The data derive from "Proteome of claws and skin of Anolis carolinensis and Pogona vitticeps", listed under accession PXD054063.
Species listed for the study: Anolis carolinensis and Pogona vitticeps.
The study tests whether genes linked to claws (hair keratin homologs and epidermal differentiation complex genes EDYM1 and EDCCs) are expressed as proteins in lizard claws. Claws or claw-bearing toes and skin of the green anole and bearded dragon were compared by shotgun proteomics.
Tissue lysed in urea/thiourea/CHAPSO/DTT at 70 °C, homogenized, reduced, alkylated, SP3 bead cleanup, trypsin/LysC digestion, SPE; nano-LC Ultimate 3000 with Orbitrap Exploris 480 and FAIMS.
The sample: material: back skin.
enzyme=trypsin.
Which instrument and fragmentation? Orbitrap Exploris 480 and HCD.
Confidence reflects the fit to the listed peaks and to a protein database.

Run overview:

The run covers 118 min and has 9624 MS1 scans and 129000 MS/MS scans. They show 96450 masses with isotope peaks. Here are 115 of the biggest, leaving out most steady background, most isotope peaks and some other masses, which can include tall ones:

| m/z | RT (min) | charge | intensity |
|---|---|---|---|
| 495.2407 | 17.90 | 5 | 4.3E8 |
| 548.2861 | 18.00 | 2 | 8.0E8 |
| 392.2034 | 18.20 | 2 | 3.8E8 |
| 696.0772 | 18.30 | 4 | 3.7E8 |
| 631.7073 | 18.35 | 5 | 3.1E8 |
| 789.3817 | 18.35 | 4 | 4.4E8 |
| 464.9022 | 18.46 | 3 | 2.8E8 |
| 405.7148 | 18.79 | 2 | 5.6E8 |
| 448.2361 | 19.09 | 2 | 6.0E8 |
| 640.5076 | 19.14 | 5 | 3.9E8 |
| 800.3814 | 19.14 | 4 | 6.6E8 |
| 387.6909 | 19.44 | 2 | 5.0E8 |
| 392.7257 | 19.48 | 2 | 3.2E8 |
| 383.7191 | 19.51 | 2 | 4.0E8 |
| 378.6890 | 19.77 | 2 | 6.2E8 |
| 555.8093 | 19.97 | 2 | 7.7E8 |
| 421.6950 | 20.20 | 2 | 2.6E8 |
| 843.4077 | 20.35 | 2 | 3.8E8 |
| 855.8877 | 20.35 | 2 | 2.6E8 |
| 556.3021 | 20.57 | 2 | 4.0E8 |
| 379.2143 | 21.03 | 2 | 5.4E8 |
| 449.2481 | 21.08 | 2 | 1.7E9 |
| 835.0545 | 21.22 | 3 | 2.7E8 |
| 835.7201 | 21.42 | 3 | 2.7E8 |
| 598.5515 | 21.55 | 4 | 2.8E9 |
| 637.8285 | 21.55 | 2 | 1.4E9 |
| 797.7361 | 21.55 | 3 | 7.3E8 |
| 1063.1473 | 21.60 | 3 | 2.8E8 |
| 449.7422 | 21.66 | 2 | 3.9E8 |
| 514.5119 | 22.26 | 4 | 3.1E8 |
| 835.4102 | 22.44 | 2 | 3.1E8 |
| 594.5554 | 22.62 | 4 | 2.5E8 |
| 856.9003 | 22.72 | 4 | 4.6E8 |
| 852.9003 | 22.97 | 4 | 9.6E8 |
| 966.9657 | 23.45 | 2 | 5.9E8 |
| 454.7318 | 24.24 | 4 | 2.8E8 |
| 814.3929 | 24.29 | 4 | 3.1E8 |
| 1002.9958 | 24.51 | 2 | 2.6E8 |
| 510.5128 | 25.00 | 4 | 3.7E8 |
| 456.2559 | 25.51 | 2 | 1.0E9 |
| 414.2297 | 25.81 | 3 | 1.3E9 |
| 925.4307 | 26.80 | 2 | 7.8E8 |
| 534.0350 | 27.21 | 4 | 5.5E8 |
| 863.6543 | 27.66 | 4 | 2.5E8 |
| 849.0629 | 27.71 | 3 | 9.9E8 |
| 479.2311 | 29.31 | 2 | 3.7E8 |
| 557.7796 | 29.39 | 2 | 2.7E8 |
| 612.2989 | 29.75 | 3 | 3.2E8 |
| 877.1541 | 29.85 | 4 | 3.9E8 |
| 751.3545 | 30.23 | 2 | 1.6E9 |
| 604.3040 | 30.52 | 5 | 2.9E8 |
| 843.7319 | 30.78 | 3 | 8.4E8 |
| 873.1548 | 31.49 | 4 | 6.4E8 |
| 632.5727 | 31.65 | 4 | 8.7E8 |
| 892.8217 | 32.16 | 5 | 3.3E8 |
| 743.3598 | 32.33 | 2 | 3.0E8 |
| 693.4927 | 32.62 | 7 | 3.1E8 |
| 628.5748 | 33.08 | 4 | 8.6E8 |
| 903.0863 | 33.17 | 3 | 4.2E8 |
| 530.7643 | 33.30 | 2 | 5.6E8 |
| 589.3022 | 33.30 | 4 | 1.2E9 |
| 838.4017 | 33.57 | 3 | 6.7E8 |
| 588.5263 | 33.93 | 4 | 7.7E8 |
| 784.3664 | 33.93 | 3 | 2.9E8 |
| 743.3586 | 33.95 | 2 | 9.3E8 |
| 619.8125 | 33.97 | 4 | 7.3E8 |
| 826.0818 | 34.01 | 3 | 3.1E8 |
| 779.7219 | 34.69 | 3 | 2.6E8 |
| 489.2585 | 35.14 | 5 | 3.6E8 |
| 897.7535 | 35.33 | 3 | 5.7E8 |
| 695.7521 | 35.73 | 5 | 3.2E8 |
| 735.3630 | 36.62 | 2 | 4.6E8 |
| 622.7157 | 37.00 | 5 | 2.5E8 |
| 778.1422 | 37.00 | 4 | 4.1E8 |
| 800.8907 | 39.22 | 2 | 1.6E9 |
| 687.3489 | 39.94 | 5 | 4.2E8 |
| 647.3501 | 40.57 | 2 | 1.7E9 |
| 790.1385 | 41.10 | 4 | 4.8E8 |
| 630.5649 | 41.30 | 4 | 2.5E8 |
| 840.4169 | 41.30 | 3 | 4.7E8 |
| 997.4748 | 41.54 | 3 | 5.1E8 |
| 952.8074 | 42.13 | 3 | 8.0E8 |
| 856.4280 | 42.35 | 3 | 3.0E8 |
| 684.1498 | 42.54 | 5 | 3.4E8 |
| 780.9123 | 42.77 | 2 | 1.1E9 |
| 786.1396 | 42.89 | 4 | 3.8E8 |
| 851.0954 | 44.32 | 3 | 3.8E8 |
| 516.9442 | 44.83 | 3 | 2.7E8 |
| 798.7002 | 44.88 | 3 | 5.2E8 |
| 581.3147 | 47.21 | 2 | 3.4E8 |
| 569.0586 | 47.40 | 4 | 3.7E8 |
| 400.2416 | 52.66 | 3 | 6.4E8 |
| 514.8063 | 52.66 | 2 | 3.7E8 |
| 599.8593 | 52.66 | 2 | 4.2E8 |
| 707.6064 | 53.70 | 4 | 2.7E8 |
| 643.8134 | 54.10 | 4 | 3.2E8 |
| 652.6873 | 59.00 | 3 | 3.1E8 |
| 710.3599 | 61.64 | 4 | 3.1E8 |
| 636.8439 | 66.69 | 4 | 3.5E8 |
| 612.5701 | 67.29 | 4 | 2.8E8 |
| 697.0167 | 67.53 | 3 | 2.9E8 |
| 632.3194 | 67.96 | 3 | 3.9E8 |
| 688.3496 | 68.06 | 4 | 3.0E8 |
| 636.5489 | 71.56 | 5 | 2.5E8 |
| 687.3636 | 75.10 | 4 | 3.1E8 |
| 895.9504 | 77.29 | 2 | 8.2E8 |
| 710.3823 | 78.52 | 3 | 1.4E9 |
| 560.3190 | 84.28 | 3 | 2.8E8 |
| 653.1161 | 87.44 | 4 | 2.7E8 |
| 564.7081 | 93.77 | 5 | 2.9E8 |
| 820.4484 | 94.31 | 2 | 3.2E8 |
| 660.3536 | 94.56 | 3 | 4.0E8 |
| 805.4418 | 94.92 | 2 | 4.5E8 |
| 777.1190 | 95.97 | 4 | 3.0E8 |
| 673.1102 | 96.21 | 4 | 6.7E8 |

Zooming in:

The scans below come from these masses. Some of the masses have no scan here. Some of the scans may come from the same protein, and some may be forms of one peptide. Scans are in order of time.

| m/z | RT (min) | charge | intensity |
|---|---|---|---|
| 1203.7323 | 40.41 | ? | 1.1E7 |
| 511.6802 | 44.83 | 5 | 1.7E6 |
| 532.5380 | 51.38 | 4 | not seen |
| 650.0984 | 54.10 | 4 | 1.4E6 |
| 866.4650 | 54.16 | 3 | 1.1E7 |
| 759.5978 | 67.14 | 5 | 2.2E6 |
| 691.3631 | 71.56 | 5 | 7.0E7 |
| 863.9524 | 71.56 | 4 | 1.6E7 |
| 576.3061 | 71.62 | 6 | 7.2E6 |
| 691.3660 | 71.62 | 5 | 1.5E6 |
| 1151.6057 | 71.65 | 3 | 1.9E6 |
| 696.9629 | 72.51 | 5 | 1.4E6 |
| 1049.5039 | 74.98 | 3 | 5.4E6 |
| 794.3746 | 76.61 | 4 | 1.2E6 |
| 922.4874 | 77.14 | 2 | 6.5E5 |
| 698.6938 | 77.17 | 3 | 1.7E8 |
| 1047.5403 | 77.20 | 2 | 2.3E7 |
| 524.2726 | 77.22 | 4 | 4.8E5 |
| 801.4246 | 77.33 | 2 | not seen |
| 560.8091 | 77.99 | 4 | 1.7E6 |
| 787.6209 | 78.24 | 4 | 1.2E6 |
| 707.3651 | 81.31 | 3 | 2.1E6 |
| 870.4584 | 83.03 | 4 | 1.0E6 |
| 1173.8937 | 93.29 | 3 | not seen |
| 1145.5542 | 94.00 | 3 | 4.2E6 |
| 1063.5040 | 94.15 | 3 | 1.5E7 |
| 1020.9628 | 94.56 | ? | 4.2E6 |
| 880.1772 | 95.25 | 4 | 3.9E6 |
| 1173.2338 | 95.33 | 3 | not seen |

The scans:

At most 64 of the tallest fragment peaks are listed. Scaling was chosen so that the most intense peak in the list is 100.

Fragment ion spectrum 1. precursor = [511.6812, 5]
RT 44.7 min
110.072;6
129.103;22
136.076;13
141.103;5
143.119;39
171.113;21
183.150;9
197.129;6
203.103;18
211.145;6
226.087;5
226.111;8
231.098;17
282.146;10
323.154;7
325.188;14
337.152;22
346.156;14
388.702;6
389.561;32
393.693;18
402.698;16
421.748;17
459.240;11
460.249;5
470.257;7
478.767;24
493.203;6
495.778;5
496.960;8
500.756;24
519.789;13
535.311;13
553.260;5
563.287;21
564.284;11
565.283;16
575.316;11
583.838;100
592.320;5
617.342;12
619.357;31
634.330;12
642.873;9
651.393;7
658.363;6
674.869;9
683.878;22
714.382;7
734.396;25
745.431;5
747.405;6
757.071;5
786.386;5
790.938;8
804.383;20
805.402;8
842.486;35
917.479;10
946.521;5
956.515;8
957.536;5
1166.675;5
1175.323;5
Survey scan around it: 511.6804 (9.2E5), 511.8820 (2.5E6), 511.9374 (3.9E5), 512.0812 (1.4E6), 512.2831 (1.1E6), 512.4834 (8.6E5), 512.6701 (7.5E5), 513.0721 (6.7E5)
Candidate sequences:
1) VAPEEHPTLLTEAPLNPKANREK 99%
Source protein: Actin, alpha skeletal muscle (ACTA1, A0A6J0T852)
Annotated peaks: immonium H 110.072 | y1-H2O 129.103 | a2 143.119 | b2 171.113 | int. PL-CO 183.150 | int. TE-CO 203.103 | int. PL 211.145 | int. TE 231.098 | b6-H2O 2+ 323.154 | int. PLN 325.188 | y10 3+ 389.561 | y7 2+ 421.748 | y8-NH3 2+ 470.257 | y8 2+ 478.767 | int. PEEH 493.203 | y9 2+ 535.311 | y10-NH3 2+ 575.316 | y10 2+ 583.838 | y5 617.342 | y11 2+ 619.357 | y12-H2O 2+ 674.869 | y12 2+ 683.878 | y13 2+ 734.396 | y6 745.431 | y14 2+ 790.938 | y7 842.486 | y17 2+ 946.521 | y8 956.515 | y10 1166.675

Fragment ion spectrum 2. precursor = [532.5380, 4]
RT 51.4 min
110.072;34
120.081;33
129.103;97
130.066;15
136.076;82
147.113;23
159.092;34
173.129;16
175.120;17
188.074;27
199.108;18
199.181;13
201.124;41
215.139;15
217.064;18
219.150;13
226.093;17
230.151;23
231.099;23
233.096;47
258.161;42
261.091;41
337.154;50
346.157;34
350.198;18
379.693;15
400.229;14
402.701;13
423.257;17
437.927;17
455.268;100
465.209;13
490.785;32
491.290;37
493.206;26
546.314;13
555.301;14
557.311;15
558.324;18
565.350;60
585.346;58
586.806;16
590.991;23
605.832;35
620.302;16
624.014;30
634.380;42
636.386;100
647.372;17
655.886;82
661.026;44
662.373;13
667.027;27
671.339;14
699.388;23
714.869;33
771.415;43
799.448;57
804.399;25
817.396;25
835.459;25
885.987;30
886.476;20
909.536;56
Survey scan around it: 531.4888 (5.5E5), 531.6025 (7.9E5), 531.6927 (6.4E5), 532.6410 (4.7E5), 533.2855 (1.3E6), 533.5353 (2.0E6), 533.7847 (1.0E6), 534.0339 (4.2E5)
Candidate sequences:
1) PEEHPTLLTEAPLNPKANR 99%
Source protein: Actin, alpha skeletal muscle (ACTA1, A0A6J0T852)
Annotated peaks: immonium H 110.072 | y1 175.120 | a2 199.108 | b6-H2O 2+ 337.154 | b6 2+ 346.157 | y6 2+ 350.198 | b7 2+ 402.701 | y8 2+ 455.268 | a4 465.209 | y9 2+ 490.785 | y9 2+ isotope 491.290 | b4 493.206 | y10 2+ 555.301 | y5 585.346 | y11 2+ 605.832 | y12 2+ 662.373 | y6 699.388 | b13 2+ 714.869 | b7 804.399 | y8 909.536

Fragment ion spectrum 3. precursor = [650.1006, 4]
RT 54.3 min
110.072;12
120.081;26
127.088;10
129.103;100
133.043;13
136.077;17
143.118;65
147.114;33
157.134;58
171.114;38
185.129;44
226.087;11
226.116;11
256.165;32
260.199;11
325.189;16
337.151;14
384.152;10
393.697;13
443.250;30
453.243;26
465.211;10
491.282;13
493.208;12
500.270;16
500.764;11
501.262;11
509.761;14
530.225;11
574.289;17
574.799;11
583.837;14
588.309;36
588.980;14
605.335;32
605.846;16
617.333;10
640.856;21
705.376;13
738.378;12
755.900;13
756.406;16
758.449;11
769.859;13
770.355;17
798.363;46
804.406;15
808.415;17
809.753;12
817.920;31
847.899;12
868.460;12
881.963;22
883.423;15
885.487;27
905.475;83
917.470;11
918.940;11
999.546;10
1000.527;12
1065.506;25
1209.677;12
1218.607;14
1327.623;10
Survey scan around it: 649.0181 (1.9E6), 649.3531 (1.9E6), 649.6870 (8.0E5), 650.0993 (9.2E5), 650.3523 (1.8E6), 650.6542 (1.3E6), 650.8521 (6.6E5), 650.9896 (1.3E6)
Candidate sequences:
1) VAPEEHPTLLTEAPLNPK[Carbamyl]ANREK 35%
Source protein: Actin, alpha skeletal muscle (ACTA1, A0A6J0T852), if the peptide is right
Annotated peaks: immonium H 110.072 | y1-H2O 129.103 | a2 143.118 | y1 147.114 | b2 171.114 | int. PLN 325.189 | y7 2+ 443.250 | int. EHPT 465.211 | int. PEEH 493.208 | y8 2+ 500.270 | y10 2+ 605.335 | y5 617.333 | y11 2+ 640.856 | y12 2+ 705.376 | y13 2+ 755.900 | y13 2+ isotope 756.406 | y21 3+ 809.753 | y7-NH3 868.460 | y7 885.487 | b17 2+ 905.475 | y8 999.546 | y10 1209.677

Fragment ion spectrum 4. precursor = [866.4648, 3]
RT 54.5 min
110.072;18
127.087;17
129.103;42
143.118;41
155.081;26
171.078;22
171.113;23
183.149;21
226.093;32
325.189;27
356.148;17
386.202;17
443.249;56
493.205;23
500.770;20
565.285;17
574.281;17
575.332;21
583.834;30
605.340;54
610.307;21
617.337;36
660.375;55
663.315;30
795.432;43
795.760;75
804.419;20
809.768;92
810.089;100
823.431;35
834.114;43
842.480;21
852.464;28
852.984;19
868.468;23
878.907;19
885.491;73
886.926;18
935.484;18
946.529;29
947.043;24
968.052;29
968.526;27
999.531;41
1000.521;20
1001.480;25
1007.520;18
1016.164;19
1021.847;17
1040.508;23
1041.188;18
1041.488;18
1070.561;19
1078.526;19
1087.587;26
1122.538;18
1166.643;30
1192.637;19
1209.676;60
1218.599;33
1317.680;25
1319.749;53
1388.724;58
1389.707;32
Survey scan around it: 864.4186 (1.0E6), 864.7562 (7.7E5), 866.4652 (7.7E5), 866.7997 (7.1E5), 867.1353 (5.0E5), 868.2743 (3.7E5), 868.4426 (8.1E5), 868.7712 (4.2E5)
Candidate sequences:
1) VAPEEHPTLLTEAPLNPK[Carbamyl]ANREK 40%
Source protein: Actin, alpha skeletal muscle (ACTA1, A0A6J0T852), if the peptide is right
Annotated peaks: immonium H 110.072 | y1-H2O 129.103 | a2 143.118 | b2 171.113 | int. PLN 325.189 | int. PEE 356.148 | y6-NH3 2+ 386.202 | y7 2+ 443.249 | int. PEEH 493.205 | y10 2+ 605.340 | y5 617.337 | b6 663.315 | y7-NH3 868.468 | y7 885.491 | y17 2+ 968.052 | y8 999.531 | b10 1087.587 | y10-NH3 1192.637 | y10 1209.676 | b12 1317.680 | b13 1388.724

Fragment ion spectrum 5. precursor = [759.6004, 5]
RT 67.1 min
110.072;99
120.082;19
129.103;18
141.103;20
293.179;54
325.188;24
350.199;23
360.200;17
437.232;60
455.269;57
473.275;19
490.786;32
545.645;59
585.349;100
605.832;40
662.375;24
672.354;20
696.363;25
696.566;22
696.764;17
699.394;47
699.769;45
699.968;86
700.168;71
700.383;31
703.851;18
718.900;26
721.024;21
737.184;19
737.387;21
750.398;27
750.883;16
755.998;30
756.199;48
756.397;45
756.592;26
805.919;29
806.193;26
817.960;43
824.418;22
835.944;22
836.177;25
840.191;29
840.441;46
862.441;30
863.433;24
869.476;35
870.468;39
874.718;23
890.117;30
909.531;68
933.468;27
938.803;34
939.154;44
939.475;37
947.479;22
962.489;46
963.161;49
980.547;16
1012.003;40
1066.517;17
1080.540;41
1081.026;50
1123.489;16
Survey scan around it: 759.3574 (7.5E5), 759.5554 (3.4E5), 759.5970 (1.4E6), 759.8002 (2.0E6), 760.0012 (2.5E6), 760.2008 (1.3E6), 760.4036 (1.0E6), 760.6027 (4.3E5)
Compared with scan 2, this peptide measures about 1666.84 Da heavier. The peaks in common include that scan's y5, y6, y6 2+, y8, y8 2+, y9 2+, y11 2+ and y12 2+.
Candidate sequences:
1) IWHHTFYNELRVAPEEHPTLLTEAPLNPKANR 90%
Source protein: Actin, alpha skeletal muscle (ACTA1, A0A6J0T852)
Annotated peaks: immonium H 110.072 | immonium F 120.082 | y5 2+ 293.179 | int. PLN 325.188 | y6 2+ 350.199 | y3 360.200 | b3 437.232 | y8 2+ 455.269 | y9 2+ 490.786 | y15 3+ 545.645 | y5 585.349 | y11 2+ 605.832 | y12 2+ 662.375 | y29 5+ 672.354 | y6 699.394 | y30 5+ 699.769 | y30 5+ isotope 699.968 | y30 5+ 2nd isotope 700.168 | p-H2O 5+ 755.998 | p-NH3 5+ 756.199 | p-NH3 5+ isotope 756.397 | p-NH3 5+ 2nd isotope 756.592 | y15 2+ 817.960 | b20 3+ 824.418 | y8 909.531 | b23 3+ 938.803 | b15 2+ 947.479 | b24 3+ 962.489 | b16 2+ 1012.003 | b17 2+ 1080.540

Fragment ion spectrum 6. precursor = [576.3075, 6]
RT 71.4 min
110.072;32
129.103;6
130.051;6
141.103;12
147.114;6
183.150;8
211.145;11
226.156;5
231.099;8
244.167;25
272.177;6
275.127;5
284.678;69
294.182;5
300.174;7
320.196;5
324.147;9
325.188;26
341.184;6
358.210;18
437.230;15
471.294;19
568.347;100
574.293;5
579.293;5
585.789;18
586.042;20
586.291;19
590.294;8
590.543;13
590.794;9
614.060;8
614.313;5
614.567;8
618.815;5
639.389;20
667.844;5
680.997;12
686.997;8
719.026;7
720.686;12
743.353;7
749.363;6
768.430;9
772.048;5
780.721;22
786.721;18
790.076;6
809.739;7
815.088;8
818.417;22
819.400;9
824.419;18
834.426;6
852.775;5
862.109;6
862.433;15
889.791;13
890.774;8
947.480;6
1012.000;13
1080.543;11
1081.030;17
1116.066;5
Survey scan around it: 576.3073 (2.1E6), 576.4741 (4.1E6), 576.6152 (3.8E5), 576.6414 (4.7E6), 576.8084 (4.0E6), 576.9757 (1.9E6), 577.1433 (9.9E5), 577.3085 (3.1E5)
Relative to scan 5, the neutral mass is about 341.16 Da lighter. Recurring here: that scan's b3, b15 2+, b16 2+, b17 2+ and b20 3+. Moved by the same mass, divided by the ion's charge: scan 5's y9 2+ to 320.196 (y6 2+ here).
Candidate sequences:
1) IWHHTFYNELRVAPEEHPTLLTEAPLNPK 99%
Source protein: Actin, alpha skeletal muscle (ACTA1, A0A6J0T852)
Annotated peaks: immonium H 110.072 | y1-H2O 129.103 | y1 147.114 | int. PL-CO 183.150 | int. PL 211.145 | y2-H2O 226.156 | int. TE 231.099 | y2 244.167 | a2 272.177 | int. HH 275.127 | y5 2+ 284.678 | b2 300.174 | y6 2+ 320.196 | int. WH 324.147 | int. PLN 325.188 | y3-NH3 341.184 | y3 358.210 | b3 437.230 | y4 471.294 | y5 568.347 | b4 574.293 | y6 639.389 | b17 3+ 720.686 | y7 768.430 | b19 3+ 786.721 | b20 3+ 824.419 | b13 2+ 834.426 | b21 3+ 862.109 | b15 2+ 947.480 | b16 2+ 1012.000 | b17 2+ 1080.543

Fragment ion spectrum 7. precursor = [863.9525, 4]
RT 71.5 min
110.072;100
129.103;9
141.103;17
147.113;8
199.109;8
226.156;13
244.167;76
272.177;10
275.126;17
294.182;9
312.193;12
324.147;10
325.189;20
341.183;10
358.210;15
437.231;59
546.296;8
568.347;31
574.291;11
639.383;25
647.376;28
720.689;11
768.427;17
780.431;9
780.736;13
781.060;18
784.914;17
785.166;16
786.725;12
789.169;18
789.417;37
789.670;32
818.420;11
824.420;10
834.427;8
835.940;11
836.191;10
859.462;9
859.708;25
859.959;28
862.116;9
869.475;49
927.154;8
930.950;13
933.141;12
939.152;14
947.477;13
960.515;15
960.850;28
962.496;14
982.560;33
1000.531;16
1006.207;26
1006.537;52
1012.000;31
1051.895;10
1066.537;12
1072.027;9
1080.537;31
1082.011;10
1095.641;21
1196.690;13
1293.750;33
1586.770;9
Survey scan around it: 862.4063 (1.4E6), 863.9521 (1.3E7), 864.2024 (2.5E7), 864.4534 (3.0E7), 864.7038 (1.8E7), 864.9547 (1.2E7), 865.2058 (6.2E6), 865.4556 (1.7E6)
The same neutral mass as scan 6, at another charge and at about the same time. Shared peaks include that scan's b20 3+, b21 3+, y1, y2, y3, y5, y6 and y7.
Candidate sequences:
1) IWHHTFYNELRVAPEEHPTLLTEAPLNPK 99%
Source protein: Actin, alpha skeletal muscle (ACTA1, A0A6J0T852)
Annotated peaks: immonium H 110.072 | y1-H2O 129.103 | y1 147.113 | int. PT 199.109 | y2-H2O 226.156 | y2 244.167 | a2 272.177 | int. HH 275.126 | int. PTL-H2O 294.182 | int. PTL 312.193 | int. WH 324.147 | int. PLN 325.189 | y3-NH3 341.183 | y3 358.210 | b3 437.231 | a4 546.296 | y5 568.347 | b4 574.291 | y6 639.383 | y12 2+ 647.376 | b17 3+ 720.689 | y7 768.427 | y14 2+ 780.431 | b19 3+ 786.725 | b20 3+ 824.420 | b13 2+ 834.427 | y15-H2O 2+ 835.940 | p-H2O 4+ 859.462 | p-H2O 4+ isotope 859.708 | p-H2O 4+ 2nd isotope 859.959 | b21 3+ 862.116 | y8 869.475 | b15 2+ 947.477 | y25 3+ 960.515 | y25 3+ isotope 960.850 | b24 3+ 962.496 | y9 982.560 | y26 3+ 1006.207 | y26 3+ isotope 1006.537 | b16 2+ 1012.000 | b17-NH3 2+ 1072.027 | b17 2+ 1080.537 | y10 1095.641 | y11 1196.690 | y12 1293.750

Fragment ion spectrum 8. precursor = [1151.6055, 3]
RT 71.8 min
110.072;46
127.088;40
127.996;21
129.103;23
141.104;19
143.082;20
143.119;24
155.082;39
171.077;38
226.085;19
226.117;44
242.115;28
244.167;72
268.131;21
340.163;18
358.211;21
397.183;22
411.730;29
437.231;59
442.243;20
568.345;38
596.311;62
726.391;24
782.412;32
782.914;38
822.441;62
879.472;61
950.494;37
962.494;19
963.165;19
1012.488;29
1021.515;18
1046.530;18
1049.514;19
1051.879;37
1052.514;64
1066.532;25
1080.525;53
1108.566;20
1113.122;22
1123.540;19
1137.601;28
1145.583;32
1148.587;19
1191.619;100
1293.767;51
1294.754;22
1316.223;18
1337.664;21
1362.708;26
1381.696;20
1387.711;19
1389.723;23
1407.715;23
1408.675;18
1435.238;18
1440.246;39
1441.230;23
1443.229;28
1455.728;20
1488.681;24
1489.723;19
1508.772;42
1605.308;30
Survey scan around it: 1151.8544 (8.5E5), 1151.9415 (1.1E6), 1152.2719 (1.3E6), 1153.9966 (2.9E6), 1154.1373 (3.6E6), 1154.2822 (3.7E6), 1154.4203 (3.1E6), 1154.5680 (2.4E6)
The same neutral mass as scan 6, in a different charge state and at about the same time. The peaks in common include scan 6's b3, b17 2+, y2, y3 and y5.
Candidate sequences:
1) IWHHTFYNELRVAPEEHPTLLTEAPLNPK 90%
Source protein: Actin, alpha skeletal muscle (ACTA1, A0A6J0T852)
Annotated peaks: immonium H 110.072 | y1-H2O 129.103 | y2 244.167 | y3 358.211 | b3 437.231 | y5 568.345 | y27 3+ 1051.879 | b17 2+ 1080.525 | y20 2+ 1113.122 | p-H2O 3+ 1145.583 | y24 2+ 1389.723 | b23 2+ 1407.715 | y25 2+ 1440.246 | b24 2+ 1443.229 | y26 2+ 1508.772 | b27 2+ 1605.308

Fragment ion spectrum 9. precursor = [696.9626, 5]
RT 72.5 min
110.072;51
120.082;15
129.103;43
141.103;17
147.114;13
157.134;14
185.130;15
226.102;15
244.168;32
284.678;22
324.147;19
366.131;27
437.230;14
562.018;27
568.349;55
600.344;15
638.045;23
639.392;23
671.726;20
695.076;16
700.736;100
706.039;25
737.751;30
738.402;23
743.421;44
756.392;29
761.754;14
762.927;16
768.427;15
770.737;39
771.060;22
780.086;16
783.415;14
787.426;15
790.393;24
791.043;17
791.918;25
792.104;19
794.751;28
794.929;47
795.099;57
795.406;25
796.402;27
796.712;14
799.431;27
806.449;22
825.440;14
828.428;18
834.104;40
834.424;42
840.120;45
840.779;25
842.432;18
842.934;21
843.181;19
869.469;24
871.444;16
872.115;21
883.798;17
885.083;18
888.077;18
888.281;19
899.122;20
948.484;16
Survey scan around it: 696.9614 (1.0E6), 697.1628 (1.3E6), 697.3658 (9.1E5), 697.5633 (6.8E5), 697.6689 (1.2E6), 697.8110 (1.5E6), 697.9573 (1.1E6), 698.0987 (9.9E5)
Candidate sequences: not identified

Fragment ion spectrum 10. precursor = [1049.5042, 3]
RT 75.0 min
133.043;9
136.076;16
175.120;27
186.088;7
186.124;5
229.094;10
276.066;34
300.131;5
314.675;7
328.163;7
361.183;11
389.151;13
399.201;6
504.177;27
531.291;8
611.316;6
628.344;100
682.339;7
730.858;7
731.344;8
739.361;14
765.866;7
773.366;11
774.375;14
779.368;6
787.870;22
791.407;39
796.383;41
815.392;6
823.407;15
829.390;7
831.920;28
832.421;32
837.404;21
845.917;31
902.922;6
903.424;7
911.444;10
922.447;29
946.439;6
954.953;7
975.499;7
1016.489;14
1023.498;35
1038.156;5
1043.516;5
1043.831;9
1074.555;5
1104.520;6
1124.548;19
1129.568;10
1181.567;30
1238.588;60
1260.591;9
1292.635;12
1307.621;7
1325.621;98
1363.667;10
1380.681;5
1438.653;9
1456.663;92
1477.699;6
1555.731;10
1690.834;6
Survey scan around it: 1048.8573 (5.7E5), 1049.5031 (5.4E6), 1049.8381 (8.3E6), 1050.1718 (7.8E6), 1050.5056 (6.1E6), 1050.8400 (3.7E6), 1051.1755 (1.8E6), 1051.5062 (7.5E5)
Candidate sequences:
1) C[Carbamidomethyl]DIDIRKDLYANNVMSGGTTMYPGIADR 99%
Source protein: Actin, alpha skeletal muscle (ACTA1, A0A6J0T852)
Annotated peaks: a1 133.043 | immonium Y 136.076 | y1 175.120 | int. AN 186.088 | int. NN 229.094 | b2 276.066 | int. ANN 300.131 | y6 2+ 314.675 | int. NNV 328.163 | y3 361.183 | b3 389.151 | int. ANNV 399.201 | b4 504.177 | y5 531.291 | y6-NH3 611.316 | y6 628.344 | b11 2+ 682.339 | b12 2+ 739.361 | b6 773.366 | y7-NH3 774.375 | b13-NH3 2+ 787.870 | y7 791.407 | b13 2+ 796.383 | b14-NH3 2+ 837.404 | b14 2+ 845.917 | b15-NH3 2+ 902.922 | b15-NH3 2+ isotope 903.424 | b15 2+ 911.444 | y8 922.447 | b16-NH3 2+ 946.439 | b16 2+ 954.953 | b8 1016.489 | y9 1023.498 | p-NH3 3+ 1043.831 | b20-NH3 2+ 1104.520 | y10 1124.548 | b9 1129.568 | y11 1181.567 | y12 1238.588 | b10 1292.635 | y13-H2O 1307.621 | y13 1325.621 | b11 1363.667 | y14-H2O 1438.653 | y14 1456.663 | y15 1555.731 | b14 1690.834

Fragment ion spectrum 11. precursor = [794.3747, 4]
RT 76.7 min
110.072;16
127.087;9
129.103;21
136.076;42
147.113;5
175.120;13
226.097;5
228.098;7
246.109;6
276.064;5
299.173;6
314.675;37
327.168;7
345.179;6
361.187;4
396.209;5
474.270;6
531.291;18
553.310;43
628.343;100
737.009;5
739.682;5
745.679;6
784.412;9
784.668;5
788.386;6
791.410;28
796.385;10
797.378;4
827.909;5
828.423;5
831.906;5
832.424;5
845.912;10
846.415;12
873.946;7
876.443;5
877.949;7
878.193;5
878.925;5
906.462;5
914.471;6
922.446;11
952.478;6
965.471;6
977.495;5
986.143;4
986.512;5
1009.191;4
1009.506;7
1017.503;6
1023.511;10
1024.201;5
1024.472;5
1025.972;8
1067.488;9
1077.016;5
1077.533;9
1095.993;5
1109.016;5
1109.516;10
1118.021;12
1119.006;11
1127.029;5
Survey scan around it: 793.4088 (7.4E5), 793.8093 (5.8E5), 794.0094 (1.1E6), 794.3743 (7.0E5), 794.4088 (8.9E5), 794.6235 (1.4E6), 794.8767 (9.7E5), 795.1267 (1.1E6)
Candidate sequences:
1) C[Carbamidomethyl]DIDIRKDLYANNVMS[Formyl]GGTTMYPGIADR 35%
Source protein: Actin, alpha skeletal muscle (ACTA1, A0A6J0T852), if the peptide is right
Annotated peaks: immonium Y 136.076 | y1 175.120 | b2 276.064 | y6 2+ 314.675 | y3 361.187 | y7 2+ 396.209 | y4 474.270 | y5 531.291 | y6 628.343 | y7 791.410 | b13 2+ 796.385 | b14 2+ 845.912 | b14 2+ isotope 846.415 | y8 922.446 | y9 1023.511 | b18 2+ 1025.972 | b19-H2O 2+ 1067.488 | b20-H2O 2+ 1118.021 | b20 2+ 1127.029

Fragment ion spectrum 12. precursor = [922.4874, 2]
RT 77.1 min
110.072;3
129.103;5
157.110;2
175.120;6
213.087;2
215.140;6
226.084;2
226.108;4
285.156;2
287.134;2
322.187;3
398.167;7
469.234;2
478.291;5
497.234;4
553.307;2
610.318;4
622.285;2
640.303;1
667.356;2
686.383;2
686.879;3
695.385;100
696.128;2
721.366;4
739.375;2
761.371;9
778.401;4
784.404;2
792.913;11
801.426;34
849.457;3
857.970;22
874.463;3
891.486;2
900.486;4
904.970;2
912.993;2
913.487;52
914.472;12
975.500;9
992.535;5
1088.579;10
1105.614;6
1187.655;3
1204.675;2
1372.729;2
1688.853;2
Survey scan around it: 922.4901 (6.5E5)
Candidate sequences:
1) ELPDGQVITIGNERFR 99%
Source protein: Actin, alpha skeletal muscle (ACTA1, A0A6J0T852)
Annotated peaks: y1-H2O 157.110 | y1 175.120 | int. PD 213.087 | a2 215.140 | int. GQV 285.156 | y2 322.187 | int. PDGQ 398.167 | y3 478.291 | int. PDGQV 497.234 | y9 2+ 553.307 | int. PDGQVI 610.318 | b6-H2O 622.285 | b6 640.303 | y12-H2O 2+ 686.383 | y12-NH3 2+ 686.879 | y12 2+ 695.385 | y5 721.366 | b7 739.375 | y6-NH3 761.371 | y6 778.401 | y14-NH3 2+ 792.913 | y14 2+ 801.426 | y15-NH3 2+ 849.457 | y15 2+ 857.970 | y7-NH3 874.463 | y7 891.486 | p-H2O 2+ 913.487 | y8-NH3 975.500 | y8 992.535 | y9-NH3 1088.579 | y9 1105.614 | y10-NH3 1187.655 | y10 1204.675 | y12-NH3 1372.729

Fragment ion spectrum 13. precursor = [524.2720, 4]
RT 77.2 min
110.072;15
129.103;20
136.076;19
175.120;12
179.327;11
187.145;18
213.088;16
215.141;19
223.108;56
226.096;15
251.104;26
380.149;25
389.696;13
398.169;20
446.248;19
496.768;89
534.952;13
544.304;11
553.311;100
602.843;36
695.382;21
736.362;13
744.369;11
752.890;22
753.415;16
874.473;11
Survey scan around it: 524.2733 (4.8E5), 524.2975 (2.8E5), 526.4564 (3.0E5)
Compared with scan 12, this peptide measures about 250.10 Da heavier. Shared peaks include that scan's y1, y9 2+ and y12 2+.
Candidate sequences:
1) SYELPDGQVITIGNERFR 99%
Source protein: Actin, alpha skeletal muscle (ACTA1, A0A6J0T852)
Annotated peaks: immonium Y 136.076 | y1 175.120 | int. IT-CO 187.145 | int. PD 213.088 | int. IT 215.141 | a2 223.108 | b2 251.104 | b3 380.149 | y6 2+ 389.696 | int. PDGQ 398.169 | y7 2+ 446.248 | y8 2+ 496.768 | y9-H2O 2+ 544.304 | y9 2+ 553.311 | y10 2+ 602.843 | y12 2+ 695.382 | y13 2+ 752.890

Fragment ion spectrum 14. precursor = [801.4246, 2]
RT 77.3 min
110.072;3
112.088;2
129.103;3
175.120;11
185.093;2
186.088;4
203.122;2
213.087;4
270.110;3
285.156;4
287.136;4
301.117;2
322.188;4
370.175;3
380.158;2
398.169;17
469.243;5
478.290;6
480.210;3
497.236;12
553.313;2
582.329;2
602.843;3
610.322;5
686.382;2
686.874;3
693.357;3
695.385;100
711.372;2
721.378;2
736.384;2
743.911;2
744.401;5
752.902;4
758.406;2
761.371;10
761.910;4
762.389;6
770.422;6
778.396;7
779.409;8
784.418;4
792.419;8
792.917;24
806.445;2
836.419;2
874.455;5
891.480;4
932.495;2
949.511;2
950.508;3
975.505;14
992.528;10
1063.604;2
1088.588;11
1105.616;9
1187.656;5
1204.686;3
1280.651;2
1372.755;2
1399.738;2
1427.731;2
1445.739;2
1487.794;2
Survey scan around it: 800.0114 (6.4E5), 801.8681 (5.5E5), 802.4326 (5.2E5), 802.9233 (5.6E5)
Compared with scan 12, the neutral mass is about 242.13 Da lighter. Shared peaks include that scan's y5, y6, y7, y8, y9, y9 2+, y10 and y12 2+. Moved by the same mass: scan 12's b6 to 398.169 (b4 here).
Candidate sequences:
1) PDGQVITIGNERFR 99%
Source protein: Actin, alpha skeletal muscle (ACTA1, A0A6J0T852)
Annotated peaks: immonium R-NH3 112.088 | y1 175.120 | a2 185.093 | int. GQ 186.088 | b2 213.087 | b3 270.110 | int. GQV 285.156 | int. DGQ 301.117 | y2 322.188 | a4 370.175 | b4-H2O 380.158 | b4 398.169 | a5 469.243 | y3 478.290 | b5-NH3 480.210 | b5 497.236 | y9 2+ 553.313 | a6 582.329 | y10 2+ 602.843 | b6 610.322 | y12-H2O 2+ 686.382 | y12-NH3 2+ 686.874 | b7-H2O 693.357 | y12 2+ 695.385 | b7 711.372 | y5 721.378 | y13 2+ 752.902 | y6-NH3 761.371 | y6 778.396 | p-H2O 2+ 792.419 | p-NH3 2+ 792.917 | b8-H2O 806.445 | y7-NH3 874.455 | y7 891.480 | y8-NH3 975.505 | y8 992.528 | y9-NH3 1088.588 | y9 1105.616 | y10-NH3 1187.656 | y10 1204.686 | b12 1280.651 | a13 1399.738 | b13 1427.731

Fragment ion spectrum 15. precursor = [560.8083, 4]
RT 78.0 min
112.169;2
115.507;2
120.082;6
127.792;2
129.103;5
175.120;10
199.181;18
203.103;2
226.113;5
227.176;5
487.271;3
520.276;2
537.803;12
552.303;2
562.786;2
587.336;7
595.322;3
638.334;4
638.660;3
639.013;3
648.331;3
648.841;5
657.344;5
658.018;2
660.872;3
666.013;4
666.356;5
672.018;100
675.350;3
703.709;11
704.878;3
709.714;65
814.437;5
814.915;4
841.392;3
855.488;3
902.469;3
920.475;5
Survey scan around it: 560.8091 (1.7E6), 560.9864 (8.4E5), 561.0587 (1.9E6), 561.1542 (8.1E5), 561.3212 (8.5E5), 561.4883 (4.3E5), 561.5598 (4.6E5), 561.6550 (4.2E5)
Candidate sequences:
1) ILTERGYSFVTTAEREIVR 99%
Source protein: Actin, alpha skeletal muscle (ACTA1, A0A6J0T852)
Annotated peaks: immonium F 120.082 | y1 175.120 | a2 199.181 | int. TT 203.103 | b2 227.176 | y8 2+ 487.271 | y9 2+ 537.803 | y10 2+ 587.336 | y15 3+ 595.322 | y16 3+ 638.334 | y11 2+ 660.872 | y17 3+ 672.018 | y18 3+ 709.714 | y14 2+ 814.437 | b8-H2O 902.469 | b8 920.475

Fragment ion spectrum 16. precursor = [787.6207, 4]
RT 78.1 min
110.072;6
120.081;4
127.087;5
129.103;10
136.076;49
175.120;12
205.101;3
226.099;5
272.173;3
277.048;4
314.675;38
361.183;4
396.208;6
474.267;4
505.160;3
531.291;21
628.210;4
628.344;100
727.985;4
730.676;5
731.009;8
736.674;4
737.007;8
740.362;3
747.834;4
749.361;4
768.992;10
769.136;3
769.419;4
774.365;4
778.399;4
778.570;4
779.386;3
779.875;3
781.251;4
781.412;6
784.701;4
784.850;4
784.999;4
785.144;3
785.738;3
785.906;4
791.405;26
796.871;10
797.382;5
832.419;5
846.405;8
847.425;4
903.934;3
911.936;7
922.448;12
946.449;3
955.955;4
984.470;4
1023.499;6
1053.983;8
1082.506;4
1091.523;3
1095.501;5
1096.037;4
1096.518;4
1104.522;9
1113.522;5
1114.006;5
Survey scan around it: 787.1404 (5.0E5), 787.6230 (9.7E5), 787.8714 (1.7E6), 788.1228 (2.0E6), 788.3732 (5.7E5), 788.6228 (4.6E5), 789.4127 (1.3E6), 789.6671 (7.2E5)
Candidate sequences:
1) C[Carbamidomethyl]DIDIRKDLYANN[Deamidated]VMSGGTTMYPGIADR 20%
2) C[Carbamidomethyl]DIDIRKDLYAN[Deamidated]NVMSGGTTMYPGIADR 20%
Source protein: Actin, alpha skeletal muscle (ACTA1, A0A6J0T852), if the peptide is right
Annotated peaks (top candidate): immonium Y 136.076 | y1 175.120 | y6 2+ 314.675 | y3 361.183 | y7 2+ 396.208 | y4 474.267 | y5 531.291 | y6 628.344 | y7-NH3 774.365 | y7 791.405 | b13 2+ 796.871 | b14 2+ 846.405 | b15 2+ 911.936 | y8 922.448 | b16-H2O 2+ 946.449 | y9 1023.499 | b19-H2O 2+ 1053.983 | b20-H2O 2+ 1104.522 | b20 2+ 1113.522

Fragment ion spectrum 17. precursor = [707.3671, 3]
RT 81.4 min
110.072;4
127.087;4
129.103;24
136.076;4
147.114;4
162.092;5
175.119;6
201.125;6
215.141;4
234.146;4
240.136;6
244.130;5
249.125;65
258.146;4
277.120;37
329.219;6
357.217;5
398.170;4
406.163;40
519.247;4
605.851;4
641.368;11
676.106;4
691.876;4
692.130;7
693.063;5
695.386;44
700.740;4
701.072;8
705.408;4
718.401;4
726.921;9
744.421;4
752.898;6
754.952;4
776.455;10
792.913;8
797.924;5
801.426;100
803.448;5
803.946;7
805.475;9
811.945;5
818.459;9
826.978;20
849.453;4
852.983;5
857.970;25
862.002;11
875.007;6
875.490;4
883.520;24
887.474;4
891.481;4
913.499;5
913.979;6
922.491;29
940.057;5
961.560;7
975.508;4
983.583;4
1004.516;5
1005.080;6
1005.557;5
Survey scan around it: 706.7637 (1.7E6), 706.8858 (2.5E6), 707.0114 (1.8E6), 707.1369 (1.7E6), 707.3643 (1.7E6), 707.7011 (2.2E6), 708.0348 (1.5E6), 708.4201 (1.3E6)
Candidate sequences:
1) [Delta:H(2)C(2)]-SYELPDGQVITIGNERFR 35%
Source protein: Actin, alpha skeletal muscle (ACTA1, A0A6J0T852), if the peptide is right
Annotated peaks: immonium Y 136.076 | y1 175.119 | int. IT 215.141 | a2 249.125 | b2 277.120 | int. PDGQ 398.170 | b3 406.163 | b4 519.247 | y12 2+ 695.386 | y13 2+ 752.898 | y14-NH3 2+ 792.913 | y14 2+ 801.426 | y15-NH3 2+ 849.453 | y15 2+ 857.970 | y7 891.481 | y16-NH3 2+ 913.979 | y16 2+ 922.491 | y8-NH3 975.508

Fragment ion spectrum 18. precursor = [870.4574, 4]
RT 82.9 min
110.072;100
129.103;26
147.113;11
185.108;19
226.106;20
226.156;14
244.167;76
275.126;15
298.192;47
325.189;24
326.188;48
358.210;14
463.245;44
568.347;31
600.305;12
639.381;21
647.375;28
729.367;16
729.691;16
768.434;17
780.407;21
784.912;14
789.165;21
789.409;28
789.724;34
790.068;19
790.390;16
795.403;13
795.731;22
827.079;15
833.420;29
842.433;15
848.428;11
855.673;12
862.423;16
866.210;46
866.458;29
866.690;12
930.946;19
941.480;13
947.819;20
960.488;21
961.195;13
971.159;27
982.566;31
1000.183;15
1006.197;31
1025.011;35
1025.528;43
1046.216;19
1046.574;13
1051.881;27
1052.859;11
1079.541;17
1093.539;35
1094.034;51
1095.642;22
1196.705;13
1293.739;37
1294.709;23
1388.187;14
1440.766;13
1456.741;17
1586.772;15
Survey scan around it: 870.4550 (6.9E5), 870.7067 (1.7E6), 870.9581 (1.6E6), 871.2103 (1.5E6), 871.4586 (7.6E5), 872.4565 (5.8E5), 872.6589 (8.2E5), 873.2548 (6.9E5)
Relative to scan 6, the neutral mass is about 26.00 Da heavier. The peaks in common include scan 6's y1, y2, y3, y5, y6 and y7. Shifted by that mass, divided by the ion's charge: that scan's b4 to 600.305, b15 2+ to 960.488, b16 2+ to 1025.011, b17 2+ to 1093.539, b17 3+ to 729.367.
Candidate sequences:
1) [Delta:H(2)C(2)]-IWHHTFYNELRVAPEEHPTLLTEAPLNPK 85%
Source protein: Actin, alpha skeletal muscle (ACTA1, A0A6J0T852)
Annotated peaks: immonium H 110.072 | y1-H2O 129.103 | y1 147.113 | y2-H2O 226.156 | y2 244.167 | int. HH 275.126 | a2 298.192 | int. PLN 325.189 | b2 326.188 | y3 358.210 | b3 463.245 | y5 568.347 | b4 600.305 | y6 639.381 | y12 2+ 647.375 | b17 3+ 729.367 | y7 768.434 | y27 4+ 789.165 | y27 4+ isotope 789.409 | b19 3+ 795.403 | b19 3+ isotope 795.731 | b6 848.428 | p-NH3 4+ 866.210 | p-NH3 4+ isotope 866.458 | b15 2+ 960.488 | b24 3+ 971.159 | y9 982.566 | y26 3+ 1006.197 | b16 2+ 1025.011 | y27 3+ 1051.881 | b17 2+ 1093.539 | b17 2+ isotope 1094.034 | y10 1095.642 | y11 1196.705 | y12 1293.739

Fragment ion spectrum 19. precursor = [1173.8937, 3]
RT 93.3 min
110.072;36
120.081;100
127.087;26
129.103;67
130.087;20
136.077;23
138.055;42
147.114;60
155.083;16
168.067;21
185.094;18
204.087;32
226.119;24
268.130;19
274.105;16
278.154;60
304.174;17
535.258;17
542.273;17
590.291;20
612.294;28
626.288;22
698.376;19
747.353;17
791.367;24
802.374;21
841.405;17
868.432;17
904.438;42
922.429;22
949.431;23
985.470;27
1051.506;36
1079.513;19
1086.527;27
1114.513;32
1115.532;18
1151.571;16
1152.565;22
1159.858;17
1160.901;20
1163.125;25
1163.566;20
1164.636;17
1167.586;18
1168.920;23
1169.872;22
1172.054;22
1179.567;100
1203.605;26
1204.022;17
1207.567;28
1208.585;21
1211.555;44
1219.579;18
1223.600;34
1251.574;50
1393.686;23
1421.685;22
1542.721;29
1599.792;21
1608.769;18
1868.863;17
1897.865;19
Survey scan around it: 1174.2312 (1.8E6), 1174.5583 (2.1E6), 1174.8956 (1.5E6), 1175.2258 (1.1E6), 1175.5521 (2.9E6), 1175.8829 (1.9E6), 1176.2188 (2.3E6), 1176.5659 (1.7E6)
Candidate sequences:
1) FRC[Carbamidomethyl]PETLFQPSFIGMESAGIHETTYNS[Formyl]IMK 25%
2) FRC[Carbamidomethyl]PETLFQPSFIGMESAGIHET[Formyl]TYNSIMK 5%
3) FRC[Carbamidomethyl]PETLFQPSFIGMESAGIHETT[Formyl]YNSIMK 5%
Source protein: Actin, alpha skeletal muscle (ACTA1, A0A6J0T852), if the peptide is right
Annotated peaks (top candidate): immonium H 110.072 | immonium F 120.081 | y1-H2O 129.103 | y1-NH3 130.087 | immonium Y 136.077 | y1 147.114 | y2 278.154 | b9 2+ 590.291 | y10 2+ 626.288 | b12-NH3 2+ 747.353 | b7 904.438 | y8 985.470 | b8 1051.506 | y9 1114.513 | a9 1151.571 | a9 isotope 1152.565 | b9 1179.567 | y10 1251.574 | y12 1421.685

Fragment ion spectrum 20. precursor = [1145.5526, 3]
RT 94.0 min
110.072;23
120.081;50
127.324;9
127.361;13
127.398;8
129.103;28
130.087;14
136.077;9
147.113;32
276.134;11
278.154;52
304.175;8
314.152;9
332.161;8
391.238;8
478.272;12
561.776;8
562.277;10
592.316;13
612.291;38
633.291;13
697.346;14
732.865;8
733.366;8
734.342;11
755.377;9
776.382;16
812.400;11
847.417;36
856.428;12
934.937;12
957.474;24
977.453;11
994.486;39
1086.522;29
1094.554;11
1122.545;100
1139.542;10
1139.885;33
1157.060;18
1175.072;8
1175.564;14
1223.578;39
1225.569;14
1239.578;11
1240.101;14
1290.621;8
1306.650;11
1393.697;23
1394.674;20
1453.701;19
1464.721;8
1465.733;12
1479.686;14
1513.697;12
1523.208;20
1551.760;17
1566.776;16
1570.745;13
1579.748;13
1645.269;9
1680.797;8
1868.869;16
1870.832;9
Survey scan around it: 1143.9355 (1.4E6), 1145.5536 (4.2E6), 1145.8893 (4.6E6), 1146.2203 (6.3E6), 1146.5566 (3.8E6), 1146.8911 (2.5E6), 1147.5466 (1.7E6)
Candidate sequences:
1) FRCPETLFQPSFIGMESAGIHETTYNSIMK 99%
Source protein: Actin, alpha skeletal muscle (ACTA1, A0A6J0T852)
Annotated peaks: immonium H 110.072 | immonium F 120.081 | y1-H2O 129.103 | y1-NH3 130.087 | immonium Y 136.077 | y1 147.113 | int. FQ 276.134 | y2 278.154 | b2 304.175 | int. PSF-H2O 314.152 | int. PSF 332.161 | y3 391.238 | y4 478.272 | b9 2+ 561.776 | b9 2+ isotope 562.277 | y5 592.316 | y10 2+ 612.291 | b5 633.291 | y12 2+ 697.346 | y13 2+ 732.865 | y13 2+ isotope 733.366 | b6 734.342 | y6 755.377 | y14 2+ 776.382 | b14 2+ 812.400 | b7 847.417 | y7 856.428 | y17 2+ 934.937 | y8 957.474 | b8-NH3 977.453 | b8 994.486 | y9 1086.522 | a9 1094.554 | b9 1122.545 | p-H2O 3+ 1139.542 | p-NH3 3+ 1139.885 | y21 2+ 1157.060 | b21 2+ 1175.072 | b21 2+ isotope 1175.564 | y10 1223.578 | b22 2+ 1239.578 | y12 1393.697 | b12 1453.701 | y13 1464.721 | y13 isotope 1465.733 | b27-H2O 2+ 1513.697 | y14 1551.760 | b13 1566.776 | b28-NH3 2+ 1570.745 | y15 1680.797 | y17 1868.869

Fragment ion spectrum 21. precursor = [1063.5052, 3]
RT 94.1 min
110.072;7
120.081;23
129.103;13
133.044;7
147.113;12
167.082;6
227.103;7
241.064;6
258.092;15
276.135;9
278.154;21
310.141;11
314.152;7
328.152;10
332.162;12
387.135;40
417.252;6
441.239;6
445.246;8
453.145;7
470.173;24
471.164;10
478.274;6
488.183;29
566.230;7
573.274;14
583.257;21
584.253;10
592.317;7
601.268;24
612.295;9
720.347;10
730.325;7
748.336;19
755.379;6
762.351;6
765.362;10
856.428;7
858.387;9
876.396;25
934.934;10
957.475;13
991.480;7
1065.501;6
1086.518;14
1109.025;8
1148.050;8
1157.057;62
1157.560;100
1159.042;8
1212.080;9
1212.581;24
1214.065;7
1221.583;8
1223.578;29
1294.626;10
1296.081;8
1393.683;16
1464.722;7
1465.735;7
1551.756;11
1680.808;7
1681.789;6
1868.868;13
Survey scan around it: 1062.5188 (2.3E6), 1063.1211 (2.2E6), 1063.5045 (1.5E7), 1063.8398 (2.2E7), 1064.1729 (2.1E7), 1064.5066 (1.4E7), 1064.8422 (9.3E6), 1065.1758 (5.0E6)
Relative to scan 20, this peptide measures about 246.14 Da lighter. The peaks in common include that scan's y10 2+, y12, y13, y14, y15, y17, y17 2+ and y21 2+. Shifted by that mass: that scan's b7 to 601.268 (b5 here), b8 to 748.336 (b6 here), b9 to 876.396 (b7 here).
Candidate sequences:
1) C[Carbamidomethyl]PETLFQPSFIGMESAGIHETTYNSIMK 99%
Source protein: Actin, alpha skeletal muscle (ACTA1, A0A6J0T852)
Annotated peaks: immonium H 110.072 | immonium F 120.081 | y1-H2O 129.103 | a1 133.044 | y1 147.113 | int. PE 227.103 | b2 258.092 | int. FQ 276.135 | y2 278.154 | int. PET-H2O 310.141 | int. PSF-H2O 314.152 | int. PET 328.152 | int. PSF 332.162 | b3 387.135 | int. PETL 441.239 | int. PSFI 445.246 | b4-H2O 470.173 | y4 478.274 | b4 488.183 | a5 573.274 | b5-H2O 583.257 | y5 592.317 | b5 601.268 | y10 2+ 612.295 | a6 720.347 | b6-H2O 730.325 | b6 748.336 | y6 755.379 | y7 856.428 | b7-H2O 858.387 | b7 876.396 | y17 2+ 934.934 | y8 957.475 | y18 2+ 991.480 | y9 1086.518 | y21-H2O 2+ 1148.050 | y21 2+ 1157.057 | y21 2+ isotope 1157.560 | y22-H2O 2+ 1212.080 | y22-NH3 2+ 1212.581 | y10 1223.578 | y23 2+ 1294.626 | y12 1393.683 | y13 1464.722 | y13 isotope 1465.735 | y14 1551.756 | y15 1680.808 | y17 1868.868

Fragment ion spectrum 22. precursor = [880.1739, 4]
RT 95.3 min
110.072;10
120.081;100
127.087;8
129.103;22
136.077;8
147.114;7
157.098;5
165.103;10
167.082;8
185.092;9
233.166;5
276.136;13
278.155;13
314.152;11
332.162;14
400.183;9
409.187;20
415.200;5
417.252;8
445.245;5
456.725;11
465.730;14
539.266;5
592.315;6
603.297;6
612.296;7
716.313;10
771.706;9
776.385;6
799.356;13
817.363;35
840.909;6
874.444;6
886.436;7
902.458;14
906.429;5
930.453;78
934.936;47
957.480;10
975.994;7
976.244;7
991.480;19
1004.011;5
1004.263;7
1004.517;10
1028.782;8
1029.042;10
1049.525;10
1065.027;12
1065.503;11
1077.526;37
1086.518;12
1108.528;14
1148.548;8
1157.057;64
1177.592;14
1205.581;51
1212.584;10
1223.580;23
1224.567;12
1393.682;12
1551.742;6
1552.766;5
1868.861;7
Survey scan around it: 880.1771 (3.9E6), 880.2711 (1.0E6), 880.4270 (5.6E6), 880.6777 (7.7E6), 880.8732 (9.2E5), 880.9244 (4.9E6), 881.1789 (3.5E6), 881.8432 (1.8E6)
Relative to scan 20, the neutral mass is about 83.03 Da heavier. Shared peaks include that scan's y10, y10 2+, y12, y14, y14 2+, y17, y17 2+ and y21 2+. Moved by the same mass: that scan's b5 to 716.313, b6 to 817.363, b7 to 930.453, b8 to 1077.526, b9 to 1205.581.
Candidate sequences:
1) [Delta:H(2)C(2)]-FRC[Carbamidomethyl]PETLFQPSFIGMESAGIHETTYNSIMK 50%
Source protein: Actin, alpha skeletal muscle (ACTA1, A0A6J0T852), if the peptide is right
Annotated peaks: immonium H 110.072 | immonium F 120.081 | y1-H2O 129.103 | immonium Y 136.077 | y1 147.114 | int. PS-CO 157.098 | int. PS-H2O 167.082 | int. PS 185.092 | int. FQ 276.136 | y2 278.155 | int. PSF-H2O 314.152 | int. PSF 332.162 | b6-H2O 2+ 400.183 | b6 2+ 409.187 | int. PSFI 445.245 | b7-H2O 2+ 456.725 | b7 2+ 465.730 | b8 2+ 539.266 | y5 592.315 | b9 2+ 603.297 | y10 2+ 612.296 | b5 716.313 | y21 3+ 771.706 | y14 2+ 776.385 | b6-H2O 799.356 | b6 817.363 | y15 2+ 840.909 | a7 902.458 | y16 2+ 906.429 | b7 930.453 | y17 2+ 934.936 | y8 957.480 | y18 2+ 991.480 | a8 1049.525 | y19 2+ 1065.027 | b8 1077.526 | y9 1086.518 | y20 2+ 1108.528 | y21-NH3 2+ 1148.548 | y21 2+ 1157.057 | a9 1177.592 | b9 1205.581 | y22-NH3 2+ 1212.584 | y10 1223.580 | y12 1393.682 | y14 1551.742 | y17 1868.861

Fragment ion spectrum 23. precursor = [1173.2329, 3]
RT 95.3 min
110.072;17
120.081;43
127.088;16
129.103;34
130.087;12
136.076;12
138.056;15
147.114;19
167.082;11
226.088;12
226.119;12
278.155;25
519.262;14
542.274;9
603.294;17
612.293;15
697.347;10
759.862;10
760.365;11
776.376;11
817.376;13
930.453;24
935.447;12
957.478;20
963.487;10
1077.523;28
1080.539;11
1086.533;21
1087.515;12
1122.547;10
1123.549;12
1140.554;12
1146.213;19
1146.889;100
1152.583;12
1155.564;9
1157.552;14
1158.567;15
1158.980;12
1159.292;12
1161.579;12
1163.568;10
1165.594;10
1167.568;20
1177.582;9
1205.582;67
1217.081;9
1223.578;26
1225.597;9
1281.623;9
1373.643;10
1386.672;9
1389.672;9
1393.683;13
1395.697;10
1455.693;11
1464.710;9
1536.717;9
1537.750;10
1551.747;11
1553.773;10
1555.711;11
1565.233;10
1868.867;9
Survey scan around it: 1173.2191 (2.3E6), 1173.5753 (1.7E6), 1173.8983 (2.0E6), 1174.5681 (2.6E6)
Compared with scan 20, this peptide measures about 83.04 Da heavier. The peaks in common include scan 20's y10, y10 2+, y12, y12 2+, y13, y14, y14 2+ and y17. Moved by the same mass, divided by the ion's charge: scan 20's b6 to 817.376, b7 to 930.453, b8 to 1077.523, b9 to 1205.582, b9 2+ to 603.294.
Candidate sequences:
1) [Delta:H(2)C(2)]-FRC[Carbamidomethyl]PETLFQPSFIGMESAGIHETTYNSIMK 65%
Source protein: Actin, alpha skeletal muscle (ACTA1, A0A6J0T852), if the peptide is right
Annotated peaks: immonium H 110.072 | immonium F 120.081 | y1-H2O 129.103 | y1-NH3 130.087 | immonium Y 136.076 | y1 147.114 | int. QP 226.119 | y2 278.155 | b9 2+ 603.294 | y10 2+ 612.293 | y12 2+ 697.347 | b12-H2O 2+ 759.862 | b12-NH3 2+ 760.365 | y14 2+ 776.376 | b6 817.376 | b7 930.453 | y8 957.478 | b8 1077.523 | y9 1086.533 | p-NH3 3+ 1167.568 | a9 1177.582 | b9 1205.582 | y10 1223.578 | b24-NH3 2+ 1373.643 | b11 1389.672 | y12 1393.683 | y13 1464.710 | y14 1551.747 | b27-NH3 2+ 1555.711 | y17 1868.867

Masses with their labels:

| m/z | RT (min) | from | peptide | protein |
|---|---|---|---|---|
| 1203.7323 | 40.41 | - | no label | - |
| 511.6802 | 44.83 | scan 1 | VAPEEHPTLLTEAPLNPKANREK | ACTA1 |
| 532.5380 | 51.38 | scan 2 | PEEHPTLLTEAPLNPKANR | ACTA1 |
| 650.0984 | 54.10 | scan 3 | VAPEEHPTLLTEAPLNPK[Carbamyl]ANREK (only a guess) | ACTA1, if the peptide is right |
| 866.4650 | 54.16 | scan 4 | VAPEEHPTLLTEAPLNPK[Carbamyl]ANREK (only a guess) | ACTA1, if the peptide is right |
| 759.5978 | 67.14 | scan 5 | IWHHTFYNELRVAPEEHPTLLTEAPLNPKANR | ACTA1 |
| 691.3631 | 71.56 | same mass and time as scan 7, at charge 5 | IWHHTFYNELRVAPEEHPTLLTEAPLNPK | ACTA1 |
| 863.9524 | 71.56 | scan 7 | IWHHTFYNELRVAPEEHPTLLTEAPLNPK | ACTA1 |
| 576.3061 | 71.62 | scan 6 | IWHHTFYNELRVAPEEHPTLLTEAPLNPK | ACTA1 |
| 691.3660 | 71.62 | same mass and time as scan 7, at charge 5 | IWHHTFYNELRVAPEEHPTLLTEAPLNPK | ACTA1 |
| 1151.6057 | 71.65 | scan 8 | IWHHTFYNELRVAPEEHPTLLTEAPLNPK | ACTA1 |
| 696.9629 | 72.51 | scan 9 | no label | - |
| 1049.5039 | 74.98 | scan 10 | C[Carbamidomethyl]DIDIRKDLYANNVMSGGTTMYPGIADR | ACTA1 |
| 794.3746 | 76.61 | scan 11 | C[Carbamidomethyl]DIDIRKDLYANNVMS[Formyl]GGTTMYPGIADR (only a guess) | ACTA1, if the peptide is right |
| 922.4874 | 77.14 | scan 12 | ELPDGQVITIGNERFR | ACTA1 |
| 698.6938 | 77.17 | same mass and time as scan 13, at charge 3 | SYELPDGQVITIGNERFR | ACTA1 |
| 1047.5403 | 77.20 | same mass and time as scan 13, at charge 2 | SYELPDGQVITIGNERFR | ACTA1 |
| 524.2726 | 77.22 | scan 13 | SYELPDGQVITIGNERFR | ACTA1 |
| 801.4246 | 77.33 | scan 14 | PDGQVITIGNERFR | ACTA1 |
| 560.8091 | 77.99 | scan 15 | ILTERGYSFVTTAEREIVR | ACTA1 |
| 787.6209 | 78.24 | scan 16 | C[Carbamidomethyl]DIDIRKDLYANN[Deamidated]VMSGGTTMYPGIADR (only a guess) | ACTA1, if the peptide is right |
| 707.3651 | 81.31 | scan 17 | [Delta:H(2)C(2)]-SYELPDGQVITIGNERFR (only a guess) | ACTA1, if the peptide is right |
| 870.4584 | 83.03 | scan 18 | [Delta:H(2)C(2)]-IWHHTFYNELRVAPEEHPTLLTEAPLNPK | ACTA1 |
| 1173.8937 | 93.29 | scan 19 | FRC[Carbamidomethyl]PETLFQPSFIGMESAGIHETTYNS[Formyl]IMK (only a guess) | ACTA1, if the peptide is right |
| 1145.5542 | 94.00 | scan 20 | FRCPETLFQPSFIGMESAGIHETTYNSIMK | ACTA1 |
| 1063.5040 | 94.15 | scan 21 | C[Carbamidomethyl]PETLFQPSFIGMESAGIHETTYNSIMK | ACTA1 |
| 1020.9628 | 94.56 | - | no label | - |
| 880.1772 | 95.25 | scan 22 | [Delta:H(2)C(2)]-FRC[Carbamidomethyl]PETLFQPSFIGMESAGIHETTYNSIMK (uncertain) | ACTA1, if the peptide is right |
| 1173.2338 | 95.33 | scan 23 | [Delta:H(2)C(2)]-FRC[Carbamidomethyl]PETLFQPSFIGMESAGIHETTYNSIMK (uncertain) | ACTA1, if the peptide is right |

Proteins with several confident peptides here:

- Scans 1, 2, 5, 6, 7, 8, 10, 12, 13, 14, 15, 18, 20 and 21: 11 peptides of Actin, alpha skeletal muscle (ACTA1, A0A6J0T852). These scans cover residues 87-120, 194-212 and 241-314 of its 377 residues. Scans 3, 4, 11, 16, 17, 19, 22 and 23 may belong here too.